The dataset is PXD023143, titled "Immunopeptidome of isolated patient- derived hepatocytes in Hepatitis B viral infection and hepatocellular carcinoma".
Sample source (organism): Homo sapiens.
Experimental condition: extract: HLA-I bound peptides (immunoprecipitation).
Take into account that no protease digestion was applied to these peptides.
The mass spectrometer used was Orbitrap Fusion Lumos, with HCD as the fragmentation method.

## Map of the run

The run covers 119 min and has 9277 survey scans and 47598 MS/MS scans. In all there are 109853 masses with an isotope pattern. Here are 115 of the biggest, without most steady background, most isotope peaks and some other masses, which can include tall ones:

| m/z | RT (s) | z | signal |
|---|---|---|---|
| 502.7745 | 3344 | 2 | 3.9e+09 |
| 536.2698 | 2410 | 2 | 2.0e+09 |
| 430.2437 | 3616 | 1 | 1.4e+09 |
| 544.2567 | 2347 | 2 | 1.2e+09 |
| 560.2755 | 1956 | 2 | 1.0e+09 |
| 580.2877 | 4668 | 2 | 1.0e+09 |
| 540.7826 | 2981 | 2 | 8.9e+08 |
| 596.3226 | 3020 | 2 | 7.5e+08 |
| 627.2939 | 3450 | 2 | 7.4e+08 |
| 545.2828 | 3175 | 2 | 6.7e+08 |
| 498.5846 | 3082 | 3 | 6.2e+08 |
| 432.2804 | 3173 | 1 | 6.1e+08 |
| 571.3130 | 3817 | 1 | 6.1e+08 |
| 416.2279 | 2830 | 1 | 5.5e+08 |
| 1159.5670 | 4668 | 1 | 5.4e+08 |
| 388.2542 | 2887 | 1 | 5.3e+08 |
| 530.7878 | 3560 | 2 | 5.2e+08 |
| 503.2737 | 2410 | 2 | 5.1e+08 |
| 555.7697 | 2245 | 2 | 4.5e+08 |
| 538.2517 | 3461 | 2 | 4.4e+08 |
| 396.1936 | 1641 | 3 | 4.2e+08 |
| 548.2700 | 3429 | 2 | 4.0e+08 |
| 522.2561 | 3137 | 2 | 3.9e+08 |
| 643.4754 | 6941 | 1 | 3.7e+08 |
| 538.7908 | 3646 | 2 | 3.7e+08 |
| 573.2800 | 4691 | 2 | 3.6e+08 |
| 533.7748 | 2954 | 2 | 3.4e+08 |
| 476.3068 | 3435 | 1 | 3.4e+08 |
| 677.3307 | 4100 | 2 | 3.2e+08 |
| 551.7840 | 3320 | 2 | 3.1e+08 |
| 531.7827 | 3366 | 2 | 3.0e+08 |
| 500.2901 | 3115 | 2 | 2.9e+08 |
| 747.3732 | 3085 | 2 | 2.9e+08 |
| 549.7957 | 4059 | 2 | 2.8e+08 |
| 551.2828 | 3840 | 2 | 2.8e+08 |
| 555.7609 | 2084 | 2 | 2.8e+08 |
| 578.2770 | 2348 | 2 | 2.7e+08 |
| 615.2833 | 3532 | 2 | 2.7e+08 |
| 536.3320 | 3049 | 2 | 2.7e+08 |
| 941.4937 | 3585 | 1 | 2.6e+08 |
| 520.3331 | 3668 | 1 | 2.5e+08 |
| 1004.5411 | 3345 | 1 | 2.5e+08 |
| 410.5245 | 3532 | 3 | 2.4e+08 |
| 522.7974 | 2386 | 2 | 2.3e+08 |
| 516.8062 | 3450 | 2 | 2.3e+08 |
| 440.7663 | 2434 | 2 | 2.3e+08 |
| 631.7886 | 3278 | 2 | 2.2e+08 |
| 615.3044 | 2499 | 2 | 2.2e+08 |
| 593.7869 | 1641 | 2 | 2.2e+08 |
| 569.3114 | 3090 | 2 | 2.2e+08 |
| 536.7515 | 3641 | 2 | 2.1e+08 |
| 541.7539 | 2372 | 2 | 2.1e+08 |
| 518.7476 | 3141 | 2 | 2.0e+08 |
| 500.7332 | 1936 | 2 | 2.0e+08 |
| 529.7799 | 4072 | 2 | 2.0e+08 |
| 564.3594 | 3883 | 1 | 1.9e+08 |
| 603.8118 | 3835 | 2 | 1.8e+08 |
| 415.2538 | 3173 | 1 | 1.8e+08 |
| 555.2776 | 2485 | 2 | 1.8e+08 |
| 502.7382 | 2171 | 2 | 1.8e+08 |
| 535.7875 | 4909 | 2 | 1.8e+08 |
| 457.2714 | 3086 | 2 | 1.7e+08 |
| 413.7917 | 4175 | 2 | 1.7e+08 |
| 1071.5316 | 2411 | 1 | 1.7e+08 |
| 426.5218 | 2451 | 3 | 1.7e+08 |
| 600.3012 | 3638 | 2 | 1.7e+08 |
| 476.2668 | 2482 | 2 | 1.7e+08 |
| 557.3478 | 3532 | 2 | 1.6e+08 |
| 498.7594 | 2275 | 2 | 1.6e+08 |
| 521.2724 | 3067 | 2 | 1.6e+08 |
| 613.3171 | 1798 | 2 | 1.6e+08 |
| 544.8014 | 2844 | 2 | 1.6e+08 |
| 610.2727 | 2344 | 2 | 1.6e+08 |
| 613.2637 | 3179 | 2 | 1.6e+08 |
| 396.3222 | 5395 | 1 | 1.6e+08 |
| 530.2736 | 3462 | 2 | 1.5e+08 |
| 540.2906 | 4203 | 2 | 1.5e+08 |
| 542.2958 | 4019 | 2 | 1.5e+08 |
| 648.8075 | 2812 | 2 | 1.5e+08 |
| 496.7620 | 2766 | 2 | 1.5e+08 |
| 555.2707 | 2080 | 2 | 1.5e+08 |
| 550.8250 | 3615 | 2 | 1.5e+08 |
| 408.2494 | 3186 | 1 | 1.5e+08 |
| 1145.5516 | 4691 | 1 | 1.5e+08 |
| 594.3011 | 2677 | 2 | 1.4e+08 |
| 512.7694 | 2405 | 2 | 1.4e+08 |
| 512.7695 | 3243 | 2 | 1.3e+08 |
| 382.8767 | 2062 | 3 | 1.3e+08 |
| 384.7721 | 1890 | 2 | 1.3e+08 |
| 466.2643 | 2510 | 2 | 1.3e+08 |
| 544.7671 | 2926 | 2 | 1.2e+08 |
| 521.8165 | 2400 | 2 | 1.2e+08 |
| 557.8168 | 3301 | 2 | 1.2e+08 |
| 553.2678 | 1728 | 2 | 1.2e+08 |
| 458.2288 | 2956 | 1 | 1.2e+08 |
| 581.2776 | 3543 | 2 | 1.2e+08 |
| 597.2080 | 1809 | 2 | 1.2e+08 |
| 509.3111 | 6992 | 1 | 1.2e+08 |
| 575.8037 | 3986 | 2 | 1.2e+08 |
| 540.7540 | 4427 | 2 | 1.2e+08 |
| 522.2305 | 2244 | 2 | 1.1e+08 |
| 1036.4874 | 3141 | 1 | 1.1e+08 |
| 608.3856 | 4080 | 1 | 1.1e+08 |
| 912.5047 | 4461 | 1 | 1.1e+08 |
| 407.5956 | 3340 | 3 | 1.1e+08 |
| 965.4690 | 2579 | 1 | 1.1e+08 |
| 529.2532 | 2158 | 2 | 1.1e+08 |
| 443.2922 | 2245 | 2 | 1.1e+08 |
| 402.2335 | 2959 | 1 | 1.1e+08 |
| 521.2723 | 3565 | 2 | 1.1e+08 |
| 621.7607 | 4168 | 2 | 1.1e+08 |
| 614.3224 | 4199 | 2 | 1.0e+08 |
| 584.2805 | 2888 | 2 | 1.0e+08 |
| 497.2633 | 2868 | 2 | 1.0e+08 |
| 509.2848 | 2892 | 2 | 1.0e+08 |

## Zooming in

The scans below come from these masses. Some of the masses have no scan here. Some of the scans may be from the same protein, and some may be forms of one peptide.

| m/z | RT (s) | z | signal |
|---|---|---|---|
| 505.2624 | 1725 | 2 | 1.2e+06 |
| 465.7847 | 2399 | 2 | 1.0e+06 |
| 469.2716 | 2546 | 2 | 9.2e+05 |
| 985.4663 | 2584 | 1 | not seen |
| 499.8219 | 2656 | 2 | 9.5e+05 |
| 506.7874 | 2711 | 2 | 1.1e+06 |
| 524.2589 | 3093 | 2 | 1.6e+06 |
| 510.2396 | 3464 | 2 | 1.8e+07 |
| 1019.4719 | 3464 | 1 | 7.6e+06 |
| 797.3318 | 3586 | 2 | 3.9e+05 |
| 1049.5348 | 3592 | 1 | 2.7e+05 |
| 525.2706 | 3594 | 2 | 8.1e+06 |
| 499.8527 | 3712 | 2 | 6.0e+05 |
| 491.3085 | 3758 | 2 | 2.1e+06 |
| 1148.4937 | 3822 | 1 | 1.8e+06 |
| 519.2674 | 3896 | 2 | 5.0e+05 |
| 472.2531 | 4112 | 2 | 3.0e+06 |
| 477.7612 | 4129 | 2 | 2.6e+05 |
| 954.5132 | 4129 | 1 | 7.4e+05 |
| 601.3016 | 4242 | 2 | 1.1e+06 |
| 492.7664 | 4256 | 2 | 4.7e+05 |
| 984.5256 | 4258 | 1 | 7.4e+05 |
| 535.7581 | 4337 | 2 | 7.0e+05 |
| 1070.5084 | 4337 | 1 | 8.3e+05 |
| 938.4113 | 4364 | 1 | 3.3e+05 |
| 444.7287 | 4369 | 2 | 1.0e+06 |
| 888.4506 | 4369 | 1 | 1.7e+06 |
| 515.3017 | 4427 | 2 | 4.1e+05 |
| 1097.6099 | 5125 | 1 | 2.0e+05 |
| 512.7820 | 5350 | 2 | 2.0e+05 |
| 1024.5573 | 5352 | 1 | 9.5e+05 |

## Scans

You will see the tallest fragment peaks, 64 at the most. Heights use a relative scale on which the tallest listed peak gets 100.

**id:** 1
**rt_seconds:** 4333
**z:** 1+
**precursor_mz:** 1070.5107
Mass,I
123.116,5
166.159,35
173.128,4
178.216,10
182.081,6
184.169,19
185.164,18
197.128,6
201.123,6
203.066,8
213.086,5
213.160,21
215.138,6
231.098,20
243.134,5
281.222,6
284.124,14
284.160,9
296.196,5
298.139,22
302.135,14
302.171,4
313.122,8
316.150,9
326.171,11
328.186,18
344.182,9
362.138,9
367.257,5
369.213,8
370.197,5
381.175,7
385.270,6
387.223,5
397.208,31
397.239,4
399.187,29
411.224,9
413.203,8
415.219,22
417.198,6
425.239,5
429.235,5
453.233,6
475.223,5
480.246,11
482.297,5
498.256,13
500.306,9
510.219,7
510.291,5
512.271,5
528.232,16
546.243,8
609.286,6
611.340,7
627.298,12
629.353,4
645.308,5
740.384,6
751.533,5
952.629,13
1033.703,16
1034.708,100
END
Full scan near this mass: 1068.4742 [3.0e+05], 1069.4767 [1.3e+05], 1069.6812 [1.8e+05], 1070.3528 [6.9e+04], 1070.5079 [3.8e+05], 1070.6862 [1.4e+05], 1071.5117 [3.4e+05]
Peaks accounted for:
ion	m/z
y1	182.08
y2	313.12
b2	213.16
b3	328.19
b4	415.22
b6	629.35
b4-H2O	397.21
b5-H2O	510.29
b6-H2O	611.34
b7-H2O	740.38
a2	185.16
a4	387.22
Suggested sequence: IVDSLTEMY (0.99)
Protein: Ubiquitin carboxyl-terminal hydrolase 9X (USP9X, Q93008)

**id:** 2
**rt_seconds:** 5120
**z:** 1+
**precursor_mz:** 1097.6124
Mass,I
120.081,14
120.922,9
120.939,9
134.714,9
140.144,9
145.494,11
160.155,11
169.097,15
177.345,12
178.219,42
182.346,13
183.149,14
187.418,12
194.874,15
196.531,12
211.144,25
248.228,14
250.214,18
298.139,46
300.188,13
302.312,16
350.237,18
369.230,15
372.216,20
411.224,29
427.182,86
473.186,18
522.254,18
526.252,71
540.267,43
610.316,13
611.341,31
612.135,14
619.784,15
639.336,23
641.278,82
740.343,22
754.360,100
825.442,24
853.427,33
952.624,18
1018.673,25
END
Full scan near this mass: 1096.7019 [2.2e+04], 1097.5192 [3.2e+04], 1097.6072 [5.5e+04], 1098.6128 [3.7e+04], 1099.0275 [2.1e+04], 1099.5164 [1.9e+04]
Peaks accounted for:
ion	m/z
b2	211.14
b4	411.22
b5	540.27
b6	639.34
b7	754.36
b8	853.43
b5-H2O	522.25
a2	183.15
a6	611.34
int(PAE)	298.14
int(PAEE)	427.18
int(EEVD)	473.19
int(PAEEV)	526.25
int(PAEEVD)	641.28
Suggested sequence: LPAEEVDVLL (0.95)
Protein: Rho GTPase-activating protein 45 (ARHGAP45, Q92619)

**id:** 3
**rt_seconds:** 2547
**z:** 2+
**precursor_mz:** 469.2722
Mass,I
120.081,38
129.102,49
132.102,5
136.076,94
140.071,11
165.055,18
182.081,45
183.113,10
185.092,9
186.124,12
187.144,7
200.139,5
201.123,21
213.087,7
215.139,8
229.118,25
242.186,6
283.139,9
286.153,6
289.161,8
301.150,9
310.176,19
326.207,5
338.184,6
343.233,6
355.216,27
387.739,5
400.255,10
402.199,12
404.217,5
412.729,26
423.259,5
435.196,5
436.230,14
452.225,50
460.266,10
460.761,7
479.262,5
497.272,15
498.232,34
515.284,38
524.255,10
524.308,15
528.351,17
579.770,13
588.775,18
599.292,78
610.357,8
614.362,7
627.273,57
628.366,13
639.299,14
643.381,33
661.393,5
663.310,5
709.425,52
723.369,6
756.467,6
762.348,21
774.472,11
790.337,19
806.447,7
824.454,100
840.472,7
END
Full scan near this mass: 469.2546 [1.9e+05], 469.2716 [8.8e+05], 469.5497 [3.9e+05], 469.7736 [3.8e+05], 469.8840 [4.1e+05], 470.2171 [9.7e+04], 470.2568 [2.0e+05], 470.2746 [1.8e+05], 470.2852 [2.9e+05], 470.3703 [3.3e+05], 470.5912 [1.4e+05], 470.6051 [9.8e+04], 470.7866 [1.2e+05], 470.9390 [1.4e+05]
Peaks accounted for:
ion	m/z
y1	182.08
y2	310.18
y3	423.26
y4	524.31
y6	709.43
y6++	355.22
y7	824.45
y7++	412.73
b2	229.12
b5	515.28
b6	628.37
b7	756.47
y7-H2O	806.45
y7-NH3++	404.22
b5-H2O	497.27
b6-H2O	610.36
a2	201.12
parent-H2O++	460.27
parent-NH3++	460.76
int(GK)	186.12
int(TL-CO)	187.14
int(TL)	215.14
int(LK)	242.19
int(DGK)	301.15
int(KTL)	343.23
int(GKTL)	400.26
int(DGKT)	402.20
imm. Y	136.08
Suggested sequence: IDGKTLKY (0.95)
Protein: Phospholipid-transporting ATPase IA (ATP8A1, Q9Y2Q0)

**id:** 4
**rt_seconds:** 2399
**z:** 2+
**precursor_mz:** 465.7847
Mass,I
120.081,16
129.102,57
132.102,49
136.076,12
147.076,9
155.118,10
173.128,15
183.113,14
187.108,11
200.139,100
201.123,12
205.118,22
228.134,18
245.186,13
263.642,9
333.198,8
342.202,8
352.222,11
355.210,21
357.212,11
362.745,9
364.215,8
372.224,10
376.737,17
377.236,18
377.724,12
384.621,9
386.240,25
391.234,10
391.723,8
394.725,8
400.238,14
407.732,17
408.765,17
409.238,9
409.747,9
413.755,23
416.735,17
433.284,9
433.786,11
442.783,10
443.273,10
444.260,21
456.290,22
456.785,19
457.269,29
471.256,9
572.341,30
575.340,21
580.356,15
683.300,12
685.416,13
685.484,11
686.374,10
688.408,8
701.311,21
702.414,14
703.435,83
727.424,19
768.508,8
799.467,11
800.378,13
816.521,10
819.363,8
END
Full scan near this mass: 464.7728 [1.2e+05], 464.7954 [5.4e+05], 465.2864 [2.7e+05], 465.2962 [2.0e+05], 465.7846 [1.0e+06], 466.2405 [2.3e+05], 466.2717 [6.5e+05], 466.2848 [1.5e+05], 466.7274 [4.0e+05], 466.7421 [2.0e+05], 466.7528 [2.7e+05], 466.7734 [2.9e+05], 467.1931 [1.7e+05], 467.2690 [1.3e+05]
Peaks accounted for:
ion	m/z
y1	132.10
y2	245.19
y5	575.34
y6	703.44
y6++	352.22
y7	816.52
y7++	408.77
b2	228.13
b4	471.26
b7	799.47
b7++	400.24
b7-H2O++	391.23
b7-NH3++	391.72
a2	200.14
parent-NH3++	457.27
int(SL-CO)	173.13
int(SL-H2O)	183.11
int(SL)	201.12
int(LKD)	357.21
int(KDK)	372.22
Suggested sequence: NLKDKSLI (0.90)
Protein: Ubiquitin carboxyl-terminal hydrolase 9X (USP9X, Q93008) (or a close relative)

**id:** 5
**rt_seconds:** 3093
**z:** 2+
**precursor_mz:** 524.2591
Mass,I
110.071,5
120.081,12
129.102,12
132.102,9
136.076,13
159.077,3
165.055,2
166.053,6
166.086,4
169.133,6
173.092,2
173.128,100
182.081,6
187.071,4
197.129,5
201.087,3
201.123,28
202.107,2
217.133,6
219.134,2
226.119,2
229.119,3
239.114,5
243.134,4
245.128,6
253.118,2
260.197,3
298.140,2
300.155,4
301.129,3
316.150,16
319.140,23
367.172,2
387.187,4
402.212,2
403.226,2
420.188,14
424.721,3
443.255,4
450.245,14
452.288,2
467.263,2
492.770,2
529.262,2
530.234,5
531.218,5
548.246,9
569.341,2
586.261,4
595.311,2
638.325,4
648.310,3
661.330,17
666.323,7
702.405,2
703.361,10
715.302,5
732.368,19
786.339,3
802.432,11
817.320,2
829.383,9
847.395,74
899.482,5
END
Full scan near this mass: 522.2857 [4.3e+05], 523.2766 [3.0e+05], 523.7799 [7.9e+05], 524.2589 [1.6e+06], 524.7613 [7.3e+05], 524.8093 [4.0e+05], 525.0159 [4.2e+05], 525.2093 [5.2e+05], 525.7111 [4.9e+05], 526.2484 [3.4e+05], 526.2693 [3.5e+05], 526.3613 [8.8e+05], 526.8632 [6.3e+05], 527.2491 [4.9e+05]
Peaks accounted for:
ion	m/z
y1	182.08
y2	319.14
y3	420.19
y4	548.25
y5	661.33
y6	732.37
y7	847.40
b2	201.12
b3	316.15
b4	387.19
y2-H2O	301.13
y4-H2O	530.23
y4-NH3	531.22
y7-H2O	829.38
b3-H2O	298.14
b8-H2O++	424.72
a2	173.13
int(DA-CO)	159.08
int(DA)	187.07
int(LD)	229.12
int(TH)	239.11
int(LDA)	300.16
int(QTH)	367.17
imm. H	110.07
imm. Y	136.08
Suggested sequence: SLDALQTHY (0.99)
Protein: Golgin subfamily A member 3 (GOLGA3, Q08378)

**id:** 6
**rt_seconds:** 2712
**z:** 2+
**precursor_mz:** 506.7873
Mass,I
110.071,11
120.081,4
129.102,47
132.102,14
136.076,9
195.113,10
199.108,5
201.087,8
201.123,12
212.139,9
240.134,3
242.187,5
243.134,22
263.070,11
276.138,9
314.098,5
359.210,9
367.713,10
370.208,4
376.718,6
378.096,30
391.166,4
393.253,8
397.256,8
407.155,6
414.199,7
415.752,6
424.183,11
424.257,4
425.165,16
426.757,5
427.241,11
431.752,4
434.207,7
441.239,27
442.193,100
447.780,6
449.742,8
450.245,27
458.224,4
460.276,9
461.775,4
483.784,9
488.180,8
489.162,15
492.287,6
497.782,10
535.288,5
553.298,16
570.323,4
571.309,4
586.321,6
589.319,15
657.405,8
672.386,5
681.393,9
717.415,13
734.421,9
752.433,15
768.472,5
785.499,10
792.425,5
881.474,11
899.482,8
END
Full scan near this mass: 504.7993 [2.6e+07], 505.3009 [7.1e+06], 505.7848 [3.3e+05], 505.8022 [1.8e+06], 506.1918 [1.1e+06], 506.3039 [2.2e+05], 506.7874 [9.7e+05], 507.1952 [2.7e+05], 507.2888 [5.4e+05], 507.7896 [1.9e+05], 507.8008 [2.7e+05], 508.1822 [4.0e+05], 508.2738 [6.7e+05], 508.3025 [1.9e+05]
Peaks accounted for:
ion	m/z
y1	132.10
y4	460.28
y5	589.32
y6	717.42
y6++	359.21
y7++	415.75
b4	424.26
b5	553.30
b6	681.39
b7	752.43
b7++	376.72
b8	881.47
b8++	441.24
y2-H2O	243.13
y5-H2O	571.31
b5-H2O	535.29
b7-H2O	734.42
b7-H2O++	367.71
parent-H2O++	497.78
int(EKAE)	458.22
Suggested sequence: [Gln->pyro-Glu]-QALKEKAEL (0.99)
Protein: Golgin subfamily A member 3 (GOLGA3, Q08378)

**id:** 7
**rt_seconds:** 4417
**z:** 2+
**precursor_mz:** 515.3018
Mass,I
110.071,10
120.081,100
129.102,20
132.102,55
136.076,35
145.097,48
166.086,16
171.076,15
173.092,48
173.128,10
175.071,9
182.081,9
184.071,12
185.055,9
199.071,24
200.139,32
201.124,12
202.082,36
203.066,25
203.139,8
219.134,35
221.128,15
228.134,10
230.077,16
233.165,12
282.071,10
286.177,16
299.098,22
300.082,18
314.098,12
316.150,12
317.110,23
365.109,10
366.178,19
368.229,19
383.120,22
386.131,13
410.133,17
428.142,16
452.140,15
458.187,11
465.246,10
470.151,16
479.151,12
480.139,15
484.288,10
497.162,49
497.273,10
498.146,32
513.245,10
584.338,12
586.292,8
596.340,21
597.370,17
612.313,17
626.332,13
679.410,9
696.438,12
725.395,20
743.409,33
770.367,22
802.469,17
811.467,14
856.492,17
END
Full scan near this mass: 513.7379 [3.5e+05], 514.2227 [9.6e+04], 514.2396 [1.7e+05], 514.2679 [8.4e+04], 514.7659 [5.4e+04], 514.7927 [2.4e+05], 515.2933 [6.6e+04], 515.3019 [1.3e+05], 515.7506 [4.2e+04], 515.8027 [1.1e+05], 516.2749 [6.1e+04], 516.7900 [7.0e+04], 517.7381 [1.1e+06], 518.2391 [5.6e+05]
Peaks accounted for:
ion	m/z
y1	132.10
y2	219.13
y7	802.47
b2	228.13
b4	484.29
b5	597.37
b6	696.44
b7	811.47
y2-H2O	201.12
y3-H2O	316.15
b6-NH3	679.41
a2	200.14
Suggested sequence: NLKQIVDSL (0.99)
Protein: Ubiquitin carboxyl-terminal hydrolase 9X (USP9X, Q93008)
Probable co-eluting peptide: TALFVEHVL (2+, m/z 514.79): b2 173.09, b3 286.18, y3 368.23, y4 497.27, y5 596.34, y6 743.41, y7 856.49

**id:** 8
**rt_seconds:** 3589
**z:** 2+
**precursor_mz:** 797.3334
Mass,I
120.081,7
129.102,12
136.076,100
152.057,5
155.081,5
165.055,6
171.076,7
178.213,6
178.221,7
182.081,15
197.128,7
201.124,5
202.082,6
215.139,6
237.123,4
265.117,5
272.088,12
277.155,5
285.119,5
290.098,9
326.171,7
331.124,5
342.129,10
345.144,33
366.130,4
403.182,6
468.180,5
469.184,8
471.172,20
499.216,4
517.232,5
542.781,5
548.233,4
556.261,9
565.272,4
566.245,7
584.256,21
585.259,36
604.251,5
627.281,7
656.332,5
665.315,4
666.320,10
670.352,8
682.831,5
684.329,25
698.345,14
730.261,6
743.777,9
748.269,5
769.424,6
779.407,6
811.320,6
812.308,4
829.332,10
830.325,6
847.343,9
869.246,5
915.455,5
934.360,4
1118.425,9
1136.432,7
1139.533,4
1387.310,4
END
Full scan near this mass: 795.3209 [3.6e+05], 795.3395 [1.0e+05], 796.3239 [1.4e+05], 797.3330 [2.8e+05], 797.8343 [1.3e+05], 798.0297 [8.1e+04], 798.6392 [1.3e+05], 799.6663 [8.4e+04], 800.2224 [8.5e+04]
Peaks accounted for:
ion	m/z
y1	182.08
y2	345.14
b2	202.08
b3	331.12
b7	748.27
b8	847.34
b11	1136.43
b7-H2O	730.26
b8-H2O	829.33
b11-H2O	1118.43
int(SDS-H2O)	272.09
int(SDS)	290.10
int(SDSL)	403.18
imm. Y	136.08
Suggested sequence: NSEDSQSVSDSLYY (0.99)
Protein: CREB3 regulatory factor (CREBRF, Q8IUR6)

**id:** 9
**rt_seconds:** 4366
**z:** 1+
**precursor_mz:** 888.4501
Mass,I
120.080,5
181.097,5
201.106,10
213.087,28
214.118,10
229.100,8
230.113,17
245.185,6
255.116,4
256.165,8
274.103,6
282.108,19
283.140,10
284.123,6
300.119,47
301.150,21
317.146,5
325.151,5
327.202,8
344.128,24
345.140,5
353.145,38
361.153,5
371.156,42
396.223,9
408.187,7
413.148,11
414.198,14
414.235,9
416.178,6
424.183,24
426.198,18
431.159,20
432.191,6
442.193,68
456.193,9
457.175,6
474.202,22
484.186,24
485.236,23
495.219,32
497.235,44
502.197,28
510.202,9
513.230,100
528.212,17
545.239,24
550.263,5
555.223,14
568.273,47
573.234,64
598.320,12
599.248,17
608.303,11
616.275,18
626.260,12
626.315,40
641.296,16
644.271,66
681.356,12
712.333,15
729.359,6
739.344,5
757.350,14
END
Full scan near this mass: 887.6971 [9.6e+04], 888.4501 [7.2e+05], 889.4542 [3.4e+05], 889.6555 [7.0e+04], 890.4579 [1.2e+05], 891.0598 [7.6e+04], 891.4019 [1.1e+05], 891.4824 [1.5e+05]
Peaks accounted for:
ion	m/z
y2	245.19
b2	229.10
b3	344.13
b4	431.16
b5	502.20
b6	573.23
b7	644.27
b8	757.35
b4-H2O	413.15
b5-H2O	484.19
b6-H2O	555.22
b7-H2O	626.26
b8-H2O	739.34
a2	201.11
a5	474.20
a6	545.24
a7	616.28
a8	729.36
int(AAA)	214.12
int(SAA)	230.11
int(AAL)	256.17
int(DSA)	274.10
int(PDS-H2O)	282.11
int(PDS)	300.12
int(SAAA)	301.15
int(AAAL)	327.20
int(DSAA)	345.14
int(PDSA)	371.16
int(PDSAA)	442.19
int(PDSAAA)	513.23
Suggested sequence: MPDSAAALL (0.99)
Protein: Gasdermin-E (GSDME, O60443)

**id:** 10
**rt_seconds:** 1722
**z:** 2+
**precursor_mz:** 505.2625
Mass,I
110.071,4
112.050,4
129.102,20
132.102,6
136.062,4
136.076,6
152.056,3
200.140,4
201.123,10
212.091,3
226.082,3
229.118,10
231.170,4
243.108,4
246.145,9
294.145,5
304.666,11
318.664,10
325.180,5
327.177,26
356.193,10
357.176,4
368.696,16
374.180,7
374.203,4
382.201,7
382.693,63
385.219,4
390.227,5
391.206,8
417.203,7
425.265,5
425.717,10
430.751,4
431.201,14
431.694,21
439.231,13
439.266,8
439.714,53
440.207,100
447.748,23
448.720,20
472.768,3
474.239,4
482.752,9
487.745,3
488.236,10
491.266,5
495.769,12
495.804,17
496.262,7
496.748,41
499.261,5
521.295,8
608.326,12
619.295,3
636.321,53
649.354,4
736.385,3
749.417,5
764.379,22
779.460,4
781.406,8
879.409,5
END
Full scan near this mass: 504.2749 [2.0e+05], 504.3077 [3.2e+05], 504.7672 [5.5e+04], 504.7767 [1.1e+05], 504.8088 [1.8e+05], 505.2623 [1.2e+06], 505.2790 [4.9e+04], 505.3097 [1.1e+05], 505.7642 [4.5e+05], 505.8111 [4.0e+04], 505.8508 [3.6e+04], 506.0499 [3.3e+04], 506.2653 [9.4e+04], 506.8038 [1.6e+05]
Peaks accounted for:
ion	m/z
y1	132.10
y2	246.15
y3	374.20
y6	781.41
y6++	391.21
y7++	447.75
b2	229.12
b3	385.22
b4	499.26
b5	636.32
b5++	318.66
b6	764.38
b6++	382.69
b7++	439.71
y3-H2O	356.19
y3-NH3	357.18
y7-NH3++	439.23
b5-NH3	619.30
b6-NH3++	374.18
b7-NH3++	431.20
a2	201.12
a5	608.33
a6	736.39
parent-H2O++	496.26
parent-NH3++	496.75
int(QN)	243.11
int(IRNH)	521.30
imm. H	110.07
Suggested sequence: DIRNHQNL (0.99)
Protein: Ubiquitin carboxyl-terminal hydrolase 9X (USP9X, Q93008) (or a close relative)

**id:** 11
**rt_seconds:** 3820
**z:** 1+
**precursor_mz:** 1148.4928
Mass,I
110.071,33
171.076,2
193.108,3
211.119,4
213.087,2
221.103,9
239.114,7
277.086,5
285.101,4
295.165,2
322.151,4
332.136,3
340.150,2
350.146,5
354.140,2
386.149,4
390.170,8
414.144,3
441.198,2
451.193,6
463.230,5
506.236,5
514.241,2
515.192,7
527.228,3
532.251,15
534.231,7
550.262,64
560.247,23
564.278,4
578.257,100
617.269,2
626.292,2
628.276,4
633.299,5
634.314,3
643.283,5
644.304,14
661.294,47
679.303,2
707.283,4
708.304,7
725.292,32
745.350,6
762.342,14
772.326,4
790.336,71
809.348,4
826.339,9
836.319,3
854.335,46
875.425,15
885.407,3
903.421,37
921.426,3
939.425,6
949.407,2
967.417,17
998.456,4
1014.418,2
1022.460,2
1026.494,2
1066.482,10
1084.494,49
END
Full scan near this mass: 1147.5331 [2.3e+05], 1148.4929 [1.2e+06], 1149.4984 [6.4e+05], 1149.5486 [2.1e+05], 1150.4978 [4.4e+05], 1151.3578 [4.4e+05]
Peaks accounted for:
ion	m/z
y2	295.17
y5	708.30
y6	809.35
b3	340.15
b4	441.20
b5	578.26
b6	725.29
b7	854.34
b8	967.42
y5-CH4SO	644.30
y6-CH4SO	745.35
b5-H2O	560.25
b6-CH4SO	661.29
b6-H2O	707.28
b7-CH4SO	790.34
b7-H2O	836.32
b8-CH4SO	903.42
b8-H2O	949.41
a5	550.26
a7	826.34
a8	939.43
parent-CH4SO	1084.49
int(DTH)	354.14
int(THM[Oxidation])	386.15
int(M[Oxidation]EL)	390.17
int(HM[Oxidation]E)	414.14
int(THM[Oxidation]E)	515.19
int(HM[Oxidation]EL)	527.23
imm. H	110.07
Suggested sequence: [Gln->pyro-Glu]-QLDTHM[Oxidation]ELY (0.99)
Protein: Microtubule-actin cross-linking factor 1, isoforms 1/2/3/4/5 (MACF1, Q9UPN3)

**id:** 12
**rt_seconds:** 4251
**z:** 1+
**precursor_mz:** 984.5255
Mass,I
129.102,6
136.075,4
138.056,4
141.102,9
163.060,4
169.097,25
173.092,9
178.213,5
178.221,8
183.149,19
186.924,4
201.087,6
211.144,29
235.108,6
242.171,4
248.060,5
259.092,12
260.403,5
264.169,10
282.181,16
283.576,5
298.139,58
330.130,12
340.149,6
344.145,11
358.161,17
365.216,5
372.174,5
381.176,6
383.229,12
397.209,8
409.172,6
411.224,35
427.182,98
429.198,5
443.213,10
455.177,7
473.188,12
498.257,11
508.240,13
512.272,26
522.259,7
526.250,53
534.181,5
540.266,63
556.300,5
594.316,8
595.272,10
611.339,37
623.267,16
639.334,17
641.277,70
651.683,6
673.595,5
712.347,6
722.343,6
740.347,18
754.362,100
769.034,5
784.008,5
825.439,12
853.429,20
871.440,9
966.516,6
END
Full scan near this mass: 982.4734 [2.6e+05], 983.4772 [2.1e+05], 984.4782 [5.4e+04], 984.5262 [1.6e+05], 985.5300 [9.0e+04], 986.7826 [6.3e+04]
Compared with scan 2, this peptide measures about 113.09 Da lighter. Moved by the same mass: scan 2's b4 to 298.14 (b3 here), b5 to 427.18 (b4 here), b6 to 526.25 (b5 here), b7 to 641.28 (b6 here), b8 to 740.35 (b7 here).
Peaks accounted for:
ion	m/z
b2	169.10
b3	298.14
b4	427.18
b5	526.25
b6	641.28
b7	740.35
b8	853.43
b4-H2O	409.17
b5-H2O	508.24
b6-H2O	623.27
a2	141.10
a5	498.26
a7	712.35
a8	825.44
parent-H2O	966.52
int(AEE)	330.13
int(EEV-H2O)	340.15
int(EVD)	344.15
int(EEV)	358.16
int(AEEV)	429.20
int(EVDV)	443.21
int(EEVD)	473.19
Suggested sequence: PAEEVDVLL (0.90)

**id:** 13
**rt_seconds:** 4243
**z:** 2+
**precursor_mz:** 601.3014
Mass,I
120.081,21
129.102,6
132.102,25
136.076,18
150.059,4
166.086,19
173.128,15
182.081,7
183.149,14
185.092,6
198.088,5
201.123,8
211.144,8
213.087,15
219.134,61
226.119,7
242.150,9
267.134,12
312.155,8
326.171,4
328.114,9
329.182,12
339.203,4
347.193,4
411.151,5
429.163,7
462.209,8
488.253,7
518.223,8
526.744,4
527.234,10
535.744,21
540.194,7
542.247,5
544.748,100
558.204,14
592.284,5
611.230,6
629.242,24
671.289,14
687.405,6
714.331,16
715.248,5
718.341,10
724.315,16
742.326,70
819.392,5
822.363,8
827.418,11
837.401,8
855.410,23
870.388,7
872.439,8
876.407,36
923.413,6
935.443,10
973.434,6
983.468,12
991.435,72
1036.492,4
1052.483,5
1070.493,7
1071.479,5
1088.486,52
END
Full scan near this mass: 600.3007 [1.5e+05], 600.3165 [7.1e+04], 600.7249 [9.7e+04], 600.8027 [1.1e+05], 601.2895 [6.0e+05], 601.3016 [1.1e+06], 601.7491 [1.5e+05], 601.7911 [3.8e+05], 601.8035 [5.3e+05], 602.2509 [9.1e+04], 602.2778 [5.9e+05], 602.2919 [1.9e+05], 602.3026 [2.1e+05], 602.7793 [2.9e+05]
Peaks accounted for:
ion	m/z
y1	132.10
y2	219.13
y3	347.19
b2	211.14
b3	326.17
b5	542.25
b6	671.29
b7	742.33
b8	855.41
b9	983.47
b10	1070.49
y2-H2O	201.12
y3-H2O	329.18
y10-NH3	1071.48
b7-H2O	724.32
b8-H2O	837.40
b10-H2O	1052.48
a2	183.15
a7	714.33
a8	827.42
int(PDD)	328.11
int(PDDT)	429.16
int(PDDTE)	558.20
int(PDDTEA)	629.24
Suggested sequence: LPDDTEALQSL (0.99)
Protein: Microtubule-actin cross-linking factor 1, isoforms 1/2/3/4/5 (MACF1, Q9UPN3)

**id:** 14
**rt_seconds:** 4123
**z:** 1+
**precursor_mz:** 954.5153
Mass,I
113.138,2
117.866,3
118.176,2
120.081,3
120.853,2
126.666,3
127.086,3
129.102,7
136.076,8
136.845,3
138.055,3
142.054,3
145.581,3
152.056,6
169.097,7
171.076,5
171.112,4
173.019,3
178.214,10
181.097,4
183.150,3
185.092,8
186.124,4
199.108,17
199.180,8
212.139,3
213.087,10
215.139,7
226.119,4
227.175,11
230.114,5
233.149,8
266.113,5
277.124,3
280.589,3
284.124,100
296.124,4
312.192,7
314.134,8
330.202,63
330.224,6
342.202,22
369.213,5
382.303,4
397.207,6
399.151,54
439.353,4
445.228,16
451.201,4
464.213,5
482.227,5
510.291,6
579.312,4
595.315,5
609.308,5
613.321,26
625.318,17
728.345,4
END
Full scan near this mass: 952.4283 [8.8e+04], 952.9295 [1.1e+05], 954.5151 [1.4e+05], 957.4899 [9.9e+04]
Peaks accounted for:
ion	m/z
y2	233.15
y3	330.20
y4	445.23
y6	613.32
y7	728.35
b2	227.18
b3	342.20
b5	510.29
b6	625.32
y2-H2O	215.14
y3-H2O	312.19
a2	199.18
int(DPA)	284.12
int(DPT-H2O)	296.12
int(DPT)	314.13
int(LDPA)	397.21
int(DPAD)	399.15
int(PADPT)	482.23
Suggested sequence: ILDPADPTL (0.99)
Protein: 2'-5'-oligoadenylate synthase-like protein (OASL, Q15646)

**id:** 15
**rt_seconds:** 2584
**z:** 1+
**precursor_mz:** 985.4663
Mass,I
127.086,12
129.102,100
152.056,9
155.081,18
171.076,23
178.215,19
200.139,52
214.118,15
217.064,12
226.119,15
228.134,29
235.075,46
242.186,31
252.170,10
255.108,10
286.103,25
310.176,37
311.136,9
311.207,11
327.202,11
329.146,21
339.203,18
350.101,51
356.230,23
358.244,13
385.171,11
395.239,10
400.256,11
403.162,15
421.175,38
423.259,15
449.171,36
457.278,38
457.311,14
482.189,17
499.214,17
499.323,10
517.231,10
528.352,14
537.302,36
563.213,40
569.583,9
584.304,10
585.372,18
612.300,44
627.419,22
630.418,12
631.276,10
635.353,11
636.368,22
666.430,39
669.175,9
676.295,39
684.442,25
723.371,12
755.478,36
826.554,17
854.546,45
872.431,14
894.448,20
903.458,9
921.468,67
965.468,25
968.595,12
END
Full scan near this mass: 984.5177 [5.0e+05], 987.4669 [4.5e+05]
Peaks accounted for:
ion	m/z
y2	310.18
y3	423.26
y4	537.30
y5	636.37
b2	235.08
b3	350.10
b4	449.17
b5	563.21
b6	676.30
b2-CH4SO	171.08
b3-CH4SO	286.10
b4-CH4SO	385.17
b5-CH4SO	499.21
b6-CH4SO	612.30
a4	421.18
parent-CH4SO	921.47
int(VNL)	327.20
int(DVN)	329.15
int(NLK)	356.23
Suggested sequence: M[Oxidation]SDVNLKY (0.99)
Protein: Microtubule-actin cross-linking factor 1, isoforms 1/2/3/4/5 (MACF1, Q9UPN3)

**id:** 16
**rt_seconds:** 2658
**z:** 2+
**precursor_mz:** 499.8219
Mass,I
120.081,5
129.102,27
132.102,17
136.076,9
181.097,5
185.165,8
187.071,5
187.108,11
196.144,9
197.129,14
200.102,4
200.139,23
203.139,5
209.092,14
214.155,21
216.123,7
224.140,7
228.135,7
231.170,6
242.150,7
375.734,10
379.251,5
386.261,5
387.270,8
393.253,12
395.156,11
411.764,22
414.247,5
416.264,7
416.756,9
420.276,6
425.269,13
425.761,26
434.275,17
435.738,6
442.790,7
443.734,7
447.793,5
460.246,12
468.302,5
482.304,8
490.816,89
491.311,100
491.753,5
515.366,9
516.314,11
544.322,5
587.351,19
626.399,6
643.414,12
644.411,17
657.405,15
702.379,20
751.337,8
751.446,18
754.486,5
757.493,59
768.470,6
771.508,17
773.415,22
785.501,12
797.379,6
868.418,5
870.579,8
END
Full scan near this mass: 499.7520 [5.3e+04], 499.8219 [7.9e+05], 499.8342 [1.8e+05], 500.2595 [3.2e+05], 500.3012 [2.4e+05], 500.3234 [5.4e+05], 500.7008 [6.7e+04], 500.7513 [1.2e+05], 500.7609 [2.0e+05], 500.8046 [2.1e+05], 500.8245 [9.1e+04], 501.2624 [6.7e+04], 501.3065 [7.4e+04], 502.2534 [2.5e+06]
Peaks accounted for:
ion	m/z
y1	132.10
y2	231.17
y4	515.37
y5	644.41
y6	757.49
y6++	379.25
y7	870.58
b2	242.15
b6	768.47
b7++	434.28
y5-H2O	626.40
b2-H2O	224.14
b6-NH3	751.45
b6-H2O++	375.73
b7-H2O++	425.27
b7-NH3++	425.76
a2	214.16
parent-H2O++	490.82
parent-NH3++	491.31
int(ERK)	414.25
Suggested sequence: QLLERKVL (0.95); else QLLEKVRI (0.05)
Another sequence also explains some of the peaks.
Protein: BLOC-2 complex member HPS6 (HPS6, Q86YV9)

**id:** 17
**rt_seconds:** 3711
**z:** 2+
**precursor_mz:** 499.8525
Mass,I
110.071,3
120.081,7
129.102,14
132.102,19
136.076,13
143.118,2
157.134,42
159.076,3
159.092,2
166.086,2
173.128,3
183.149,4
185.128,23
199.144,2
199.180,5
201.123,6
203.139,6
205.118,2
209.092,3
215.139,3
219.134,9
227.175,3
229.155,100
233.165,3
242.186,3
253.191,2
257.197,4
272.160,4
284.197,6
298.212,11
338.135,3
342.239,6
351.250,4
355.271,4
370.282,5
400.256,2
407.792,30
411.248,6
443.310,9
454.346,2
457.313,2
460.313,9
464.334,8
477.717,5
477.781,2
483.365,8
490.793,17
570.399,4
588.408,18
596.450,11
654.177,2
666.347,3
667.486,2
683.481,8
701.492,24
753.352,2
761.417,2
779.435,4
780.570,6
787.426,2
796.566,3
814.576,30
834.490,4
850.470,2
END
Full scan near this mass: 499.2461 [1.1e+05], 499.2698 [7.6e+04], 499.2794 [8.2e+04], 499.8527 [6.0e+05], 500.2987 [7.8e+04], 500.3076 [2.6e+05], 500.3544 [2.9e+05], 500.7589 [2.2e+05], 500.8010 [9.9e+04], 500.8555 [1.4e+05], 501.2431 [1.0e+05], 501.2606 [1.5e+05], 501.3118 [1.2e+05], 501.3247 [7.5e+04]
Peaks accounted for:
ion	m/z
y1	132.10
y2	219.13
y4	460.31
y5	588.41
y6	701.49
y6++	351.25
y7	814.58
y7++	407.79
y8++	464.33
b2	185.13
b3	298.21
b6	667.49
b7	780.57
y2-H2O	201.12
y5-H2O	570.40
y6-H2O	683.48
y7-H2O	796.57
a2	157.13
int(IL-CO)	199.18
int(IL)	227.18
int(LK)	242.19
int(KK)	257.20
int(LLK)	355.27
int(LKK)	370.28
int(KKIS)	457.31
int(LLKK)	483.37
Suggested sequence: AILLKKISL (0.99)
Protein: Fanconi anemia group C protein (FANCC, Q00597)

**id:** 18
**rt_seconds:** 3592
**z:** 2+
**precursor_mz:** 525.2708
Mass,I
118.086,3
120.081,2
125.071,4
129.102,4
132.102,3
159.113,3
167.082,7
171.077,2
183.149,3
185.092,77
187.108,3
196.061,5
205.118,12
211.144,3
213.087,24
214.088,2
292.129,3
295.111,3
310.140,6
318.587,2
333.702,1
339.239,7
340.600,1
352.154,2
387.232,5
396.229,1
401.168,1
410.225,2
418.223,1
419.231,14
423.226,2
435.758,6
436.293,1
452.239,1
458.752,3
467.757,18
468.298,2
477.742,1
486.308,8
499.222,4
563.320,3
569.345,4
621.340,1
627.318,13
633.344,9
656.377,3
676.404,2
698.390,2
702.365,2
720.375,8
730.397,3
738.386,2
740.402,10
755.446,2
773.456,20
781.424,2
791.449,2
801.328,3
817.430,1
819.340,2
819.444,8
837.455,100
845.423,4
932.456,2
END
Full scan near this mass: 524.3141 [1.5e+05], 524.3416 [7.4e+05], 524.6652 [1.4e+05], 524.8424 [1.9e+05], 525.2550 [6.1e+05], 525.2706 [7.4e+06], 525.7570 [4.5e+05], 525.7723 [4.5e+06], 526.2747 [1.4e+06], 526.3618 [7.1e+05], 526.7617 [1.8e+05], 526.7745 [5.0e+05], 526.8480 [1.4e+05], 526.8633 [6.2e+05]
Peaks accounted for:
ion	m/z
y1	118.09
y2	205.12
y3	352.15
y4	499.22
y5	627.32
y6	740.40
y7	837.46
y7++	419.23
y8++	467.76
b2	213.09
b3	310.14
b4	423.23
b6	698.39
b7	845.42
b8	932.46
y2-H2O	187.11
y5-CH4SO	563.32
y6-CH4SO	676.40
y7-CH4SO	773.46
y7-H2O	819.44
y7-CH4SO++	387.23
y7-H2O++	410.23
y8-CH4SO++	435.76
y8-H2O++	458.75
b3-H2O	292.13
b7-CH4SO	781.42
a2	185.09
a7	817.43
int(PL-CO)	183.15
int(PL)	211.14
int(FM[Oxidation])	295.11
int(PLK)	339.24
int(PPLK)	436.29
int(PLKF)	486.31
int(PLKFM[Oxidation])	633.34
int(PLKFM[Oxidation]S)	720.38
int(PPLKFM[Oxidation])	730.40
imm. F	120.08
b2 M+1	214.09
Suggested sequence: DPPLKFM[Oxidation]SV (0.99)
Protein: Heterogeneous nuclear ribonucleoprotein F (HNRNPF, P52597)

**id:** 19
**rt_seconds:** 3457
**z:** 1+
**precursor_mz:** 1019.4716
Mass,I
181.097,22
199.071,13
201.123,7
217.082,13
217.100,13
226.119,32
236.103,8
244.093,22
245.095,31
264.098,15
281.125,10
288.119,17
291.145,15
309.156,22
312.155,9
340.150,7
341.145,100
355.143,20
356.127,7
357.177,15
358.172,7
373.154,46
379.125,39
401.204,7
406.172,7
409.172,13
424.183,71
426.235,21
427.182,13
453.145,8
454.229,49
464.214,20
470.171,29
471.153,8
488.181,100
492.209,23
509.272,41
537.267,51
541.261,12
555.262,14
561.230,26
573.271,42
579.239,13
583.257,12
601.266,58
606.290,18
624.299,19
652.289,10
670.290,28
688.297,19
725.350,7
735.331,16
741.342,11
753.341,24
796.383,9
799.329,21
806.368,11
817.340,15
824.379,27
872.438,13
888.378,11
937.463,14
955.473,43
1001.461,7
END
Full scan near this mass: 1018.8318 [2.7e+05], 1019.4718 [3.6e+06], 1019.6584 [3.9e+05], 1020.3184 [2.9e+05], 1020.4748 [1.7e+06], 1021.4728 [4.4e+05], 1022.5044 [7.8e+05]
Peaks accounted for:
ion	m/z
y8	872.44
b2	245.10
b3	373.15
b4	488.18
b5	601.27
b6	688.30
b7	817.34
b8	888.38
y4-H2O	401.20
b2-CH4SO	181.10
b3-CH4SO	309.16
b4-CH4SO	424.18
b4-H2O	470.17
b4-NH3	471.15
b5-CH4SO	537.27
b5-H2O	583.26
b6-CH4SO	624.30
b6-H2O	670.29
b7-CH4SO	753.34
b7-H2O	799.33
b8-CH4SO	824.38
a2	217.10
a5	573.27
parent-CH4SO	955.47
parent-H2O	1001.46
int(SEA)	288.12
int(PQD)	341.15
int(QDL)	357.18
int(PQDL)	454.23
int(PQDLS)	541.26
Suggested sequence: M[Oxidation]PQDLSEAL (0.99)
Protein: Heme oxygenase 1 (HMOX1, P09601)

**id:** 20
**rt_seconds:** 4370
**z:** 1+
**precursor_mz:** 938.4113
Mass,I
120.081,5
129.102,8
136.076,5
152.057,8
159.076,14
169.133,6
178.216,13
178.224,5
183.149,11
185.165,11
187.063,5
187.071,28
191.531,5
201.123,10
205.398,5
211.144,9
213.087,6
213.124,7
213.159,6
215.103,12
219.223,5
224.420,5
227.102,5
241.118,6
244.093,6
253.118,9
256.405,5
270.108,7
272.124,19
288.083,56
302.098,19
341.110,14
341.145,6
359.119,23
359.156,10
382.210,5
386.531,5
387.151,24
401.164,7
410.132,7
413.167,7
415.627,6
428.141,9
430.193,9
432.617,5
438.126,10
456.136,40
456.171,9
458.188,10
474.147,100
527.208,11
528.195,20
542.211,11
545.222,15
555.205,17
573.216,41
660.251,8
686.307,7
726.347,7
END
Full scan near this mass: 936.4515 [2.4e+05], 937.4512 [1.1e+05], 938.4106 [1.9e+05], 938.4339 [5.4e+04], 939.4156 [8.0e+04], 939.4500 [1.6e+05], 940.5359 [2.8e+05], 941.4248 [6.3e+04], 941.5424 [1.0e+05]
Peaks accounted for:
ion	m/z
y2	253.12
b2	187.07
b3	302.10
b4	359.12
b5	474.15
b6	573.22
b4-H2O	341.11
b5-H2O	456.14
b6-H2O	555.21
a2	159.08
a6	545.22
int(VI-CO)	185.17
int(IS)	201.12
int(VI)	213.16
int(DV)	215.10
int(ADG)	244.09
int(GDV)	272.12
int(DGD)	288.08
int(DGDV)	387.15
imm. F	120.08
Suggested sequence: DADGDVISF (0.99)
Protein: Leucine-rich repeat-containing protein 47 (LRRC47, Q8N1G4)

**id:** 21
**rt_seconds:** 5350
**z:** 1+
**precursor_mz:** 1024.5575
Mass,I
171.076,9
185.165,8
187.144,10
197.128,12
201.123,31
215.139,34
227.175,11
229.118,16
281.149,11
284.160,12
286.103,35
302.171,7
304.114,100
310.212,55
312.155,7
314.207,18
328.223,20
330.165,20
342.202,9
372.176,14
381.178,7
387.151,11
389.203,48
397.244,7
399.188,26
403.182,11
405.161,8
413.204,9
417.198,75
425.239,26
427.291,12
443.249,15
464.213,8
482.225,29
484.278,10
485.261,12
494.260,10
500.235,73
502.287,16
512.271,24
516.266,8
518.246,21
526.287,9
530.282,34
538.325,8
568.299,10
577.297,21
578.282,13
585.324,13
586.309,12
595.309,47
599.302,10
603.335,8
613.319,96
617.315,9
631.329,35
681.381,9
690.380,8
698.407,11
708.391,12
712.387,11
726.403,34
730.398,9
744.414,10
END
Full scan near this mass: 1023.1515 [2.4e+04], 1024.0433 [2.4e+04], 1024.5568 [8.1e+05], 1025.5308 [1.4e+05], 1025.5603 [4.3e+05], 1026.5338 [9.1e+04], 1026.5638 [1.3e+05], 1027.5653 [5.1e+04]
Peaks accounted for:
ion	m/z
y2	281.15
b3	304.11
b4	417.20
b5	530.28
b6	631.33
b7	744.41
b4-H2O	399.19
b5-H2O	512.27
b6-H2O	613.32
b7-H2O	726.40
a4	389.20
a5	502.29
a6	603.34
int(ILT-H2O)	310.21
int(TDI-H2O)	312.16
int(TLV)	314.21
int(ILT)	328.22
int(TDI)	330.17
int(DIL)	342.20
int(LTLV)	427.29
int(TDIL)	443.25
Suggested sequence: STDILTLVY (0.99)
Protein: Unconventional myosin-VIIb (MYO7B, Q6PIF6)

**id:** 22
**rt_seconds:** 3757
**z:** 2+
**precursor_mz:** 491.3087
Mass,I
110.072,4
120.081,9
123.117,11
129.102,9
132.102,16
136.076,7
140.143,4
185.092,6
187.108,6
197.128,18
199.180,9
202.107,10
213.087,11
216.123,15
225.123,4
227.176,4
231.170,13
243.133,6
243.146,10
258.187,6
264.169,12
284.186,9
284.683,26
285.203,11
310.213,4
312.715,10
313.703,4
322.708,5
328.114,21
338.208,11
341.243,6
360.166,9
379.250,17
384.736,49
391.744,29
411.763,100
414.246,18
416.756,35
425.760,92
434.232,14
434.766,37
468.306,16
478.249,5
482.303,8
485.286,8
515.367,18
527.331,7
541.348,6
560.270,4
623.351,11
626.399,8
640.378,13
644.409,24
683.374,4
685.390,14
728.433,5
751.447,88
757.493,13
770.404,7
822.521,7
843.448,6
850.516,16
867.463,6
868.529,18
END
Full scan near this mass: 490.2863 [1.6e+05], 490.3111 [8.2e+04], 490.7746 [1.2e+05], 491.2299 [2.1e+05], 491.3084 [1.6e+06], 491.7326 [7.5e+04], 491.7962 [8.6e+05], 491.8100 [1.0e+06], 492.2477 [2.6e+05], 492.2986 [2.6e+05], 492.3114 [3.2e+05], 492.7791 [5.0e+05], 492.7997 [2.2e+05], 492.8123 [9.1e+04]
Relative to scan 16, the neutral mass is about 17.03 Da lighter. Shared peaks include that scan's y1, y2, y4, y5, y6 and y6++. Shifted by that mass, divided by the ion's charge: that scan's b2 to 225.12, b6 to 751.45, b7++ to 425.76.
Peaks accounted for:
ion	m/z
y1	132.10
y2	231.17
y4	515.37
y4++	258.19
y5	644.41
y5++	322.71
y6	757.49
y6++	379.25
b2	225.12
b3	338.21
b5	623.35
b6	751.45
b7	850.52
b7++	425.76
y5-H2O	626.40
y5-H2O++	313.70
b7-H2O++	416.76
a2	197.13
a3	310.21
a7	822.52
parent-H2O++	482.30
int(LL-CO)	199.18
int(LL)	227.18
int(LE)	243.13
int(RK)	285.20
int(ERK)	414.25
int(LERK)	527.33
Suggested sequence: [Gln->pyro-Glu]-QLLERKVL (0.99)
Protein: BLOC-2 complex member HPS6 (HPS6, Q86YV9)

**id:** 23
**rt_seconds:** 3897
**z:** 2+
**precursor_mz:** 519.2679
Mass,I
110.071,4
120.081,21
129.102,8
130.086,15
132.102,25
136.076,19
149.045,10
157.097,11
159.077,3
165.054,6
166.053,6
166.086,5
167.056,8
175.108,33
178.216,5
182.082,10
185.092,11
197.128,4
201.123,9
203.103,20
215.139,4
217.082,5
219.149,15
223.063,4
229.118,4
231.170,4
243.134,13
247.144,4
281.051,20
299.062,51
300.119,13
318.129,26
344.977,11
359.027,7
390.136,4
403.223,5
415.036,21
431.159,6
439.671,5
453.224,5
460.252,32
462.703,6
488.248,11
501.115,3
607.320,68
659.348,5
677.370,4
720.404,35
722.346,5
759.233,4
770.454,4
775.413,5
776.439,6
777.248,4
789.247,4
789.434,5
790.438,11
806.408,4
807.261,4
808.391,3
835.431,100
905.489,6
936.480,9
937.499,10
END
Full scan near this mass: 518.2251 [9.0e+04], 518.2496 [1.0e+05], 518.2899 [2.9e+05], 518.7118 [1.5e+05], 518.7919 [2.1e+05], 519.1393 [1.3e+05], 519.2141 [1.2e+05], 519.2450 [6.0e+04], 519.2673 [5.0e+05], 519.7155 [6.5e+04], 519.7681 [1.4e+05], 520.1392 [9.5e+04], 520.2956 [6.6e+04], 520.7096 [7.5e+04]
Peaks accounted for:
ion	m/z
y1	132.10
y4	460.25
y5	607.32
y6	720.40
y7	835.43
y8	936.48
b2	203.10
b3	318.13
y2-H2O	229.12
b2-H2O	185.09
b3-H2O	300.12
a2	175.11
int(TD)	217.08
imm. F	120.08
Suggested sequence: TTDLFGRDL (0.99)
Protein: Heterogeneous nuclear ribonucleoprotein F (HNRNPF, P52597)

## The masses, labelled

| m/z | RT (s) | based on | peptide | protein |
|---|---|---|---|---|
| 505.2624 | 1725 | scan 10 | DIRNHQNL | USP9X (or a close relative) |
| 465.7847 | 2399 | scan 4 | NLKDKSLI | USP9X (or a close relative) |
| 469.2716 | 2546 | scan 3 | IDGKTLKY | ATP8A1 |
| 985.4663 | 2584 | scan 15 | M[Oxidation]SDVNLKY | MACF1 |
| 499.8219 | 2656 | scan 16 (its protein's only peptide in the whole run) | QLLERKVL | HPS6 (rests on one peptide) |
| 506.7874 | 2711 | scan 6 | [Gln->pyro-Glu]-QALKEKAEL | GOLGA3 |
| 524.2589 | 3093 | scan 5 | SLDALQTHY | GOLGA3 |
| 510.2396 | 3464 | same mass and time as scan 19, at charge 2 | M[Oxidation]PQDLSEAL | HMOX1 |
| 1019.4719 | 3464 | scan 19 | M[Oxidation]PQDLSEAL | HMOX1 |
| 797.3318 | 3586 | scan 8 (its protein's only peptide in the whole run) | NSEDSQSVSDSLYY | CREBRF (rests on one peptide) |
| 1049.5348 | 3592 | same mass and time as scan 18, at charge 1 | DPPLKFM[Oxidation]SV | HNRNPF |
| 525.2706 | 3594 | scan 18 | DPPLKFM[Oxidation]SV | HNRNPF |
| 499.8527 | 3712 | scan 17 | AILLKKISL | FANCC |
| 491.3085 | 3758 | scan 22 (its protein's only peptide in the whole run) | [Gln->pyro-Glu]-QLLERKVL | HPS6 (rests on one peptide) |
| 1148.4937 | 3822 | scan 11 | [Gln->pyro-Glu]-QLDTHM[Oxidation]ELY | MACF1 |
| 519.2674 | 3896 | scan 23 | TTDLFGRDL | HNRNPF |
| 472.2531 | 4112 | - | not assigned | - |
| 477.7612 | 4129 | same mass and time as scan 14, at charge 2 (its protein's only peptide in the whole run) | ILDPADPTL | OASL (rests on one peptide) |
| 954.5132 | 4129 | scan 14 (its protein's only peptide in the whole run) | ILDPADPTL | OASL (rests on one peptide) |
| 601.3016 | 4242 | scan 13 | LPDDTEALQSL | MACF1 |
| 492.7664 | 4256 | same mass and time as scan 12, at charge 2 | PAEEVDVLL | - |
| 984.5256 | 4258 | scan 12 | PAEEVDVLL | - |
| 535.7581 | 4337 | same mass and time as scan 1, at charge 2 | IVDSLTEMY | USP9X |
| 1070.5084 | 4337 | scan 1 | IVDSLTEMY | USP9X |
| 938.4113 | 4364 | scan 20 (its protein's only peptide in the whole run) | DADGDVISF | LRRC47 (rests on one peptide) |
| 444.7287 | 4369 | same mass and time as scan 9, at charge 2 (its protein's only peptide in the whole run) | MPDSAAALL | GSDME (rests on one peptide) |
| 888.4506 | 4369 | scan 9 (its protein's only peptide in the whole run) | MPDSAAALL | GSDME (rests on one peptide) |
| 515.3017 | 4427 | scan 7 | NLKQIVDSL | USP9X |
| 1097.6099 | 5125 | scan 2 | LPAEEVDVLL | ARHGAP45 |
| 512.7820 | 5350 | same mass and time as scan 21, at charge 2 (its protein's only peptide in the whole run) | STDILTLVY | MYO7B (rests on one peptide) |
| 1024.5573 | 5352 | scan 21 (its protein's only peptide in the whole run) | STDILTLVY | MYO7B (rests on one peptide) |

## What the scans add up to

- Scans 1, 4, 7 and 10: 4 peptides of Ubiquitin carboxyl-terminal hydrolase 9X (USP9X, Q93008). These scans cover residues 954-961, 1515-1527 and 1743-1750 of its 2554 residues. 2 of the peptides could also come from a close relative.
- Scans 5 and 6: 2 peptides of Golgin subfamily A member 3 (GOLGA3, Q08378). These scans cover residues 430-438 and 739-747 of its 1498 residues.
- Scans 11, 13 and 15: 3 peptides of Microtubule-actin cross-linking factor 1, isoforms 1/2/3/4/5 (MACF1, Q9UPN3). These scans cover residues 4439-4446, 6371-6379 and 6798-6808 of its 7388 residues.
- Scans 18 and 23: 2 peptides of Heterogeneous nuclear ribonucleoprotein F (HNRNPF, P52597). These scans cover residues 196-204 and 256-264 of its 415 residues.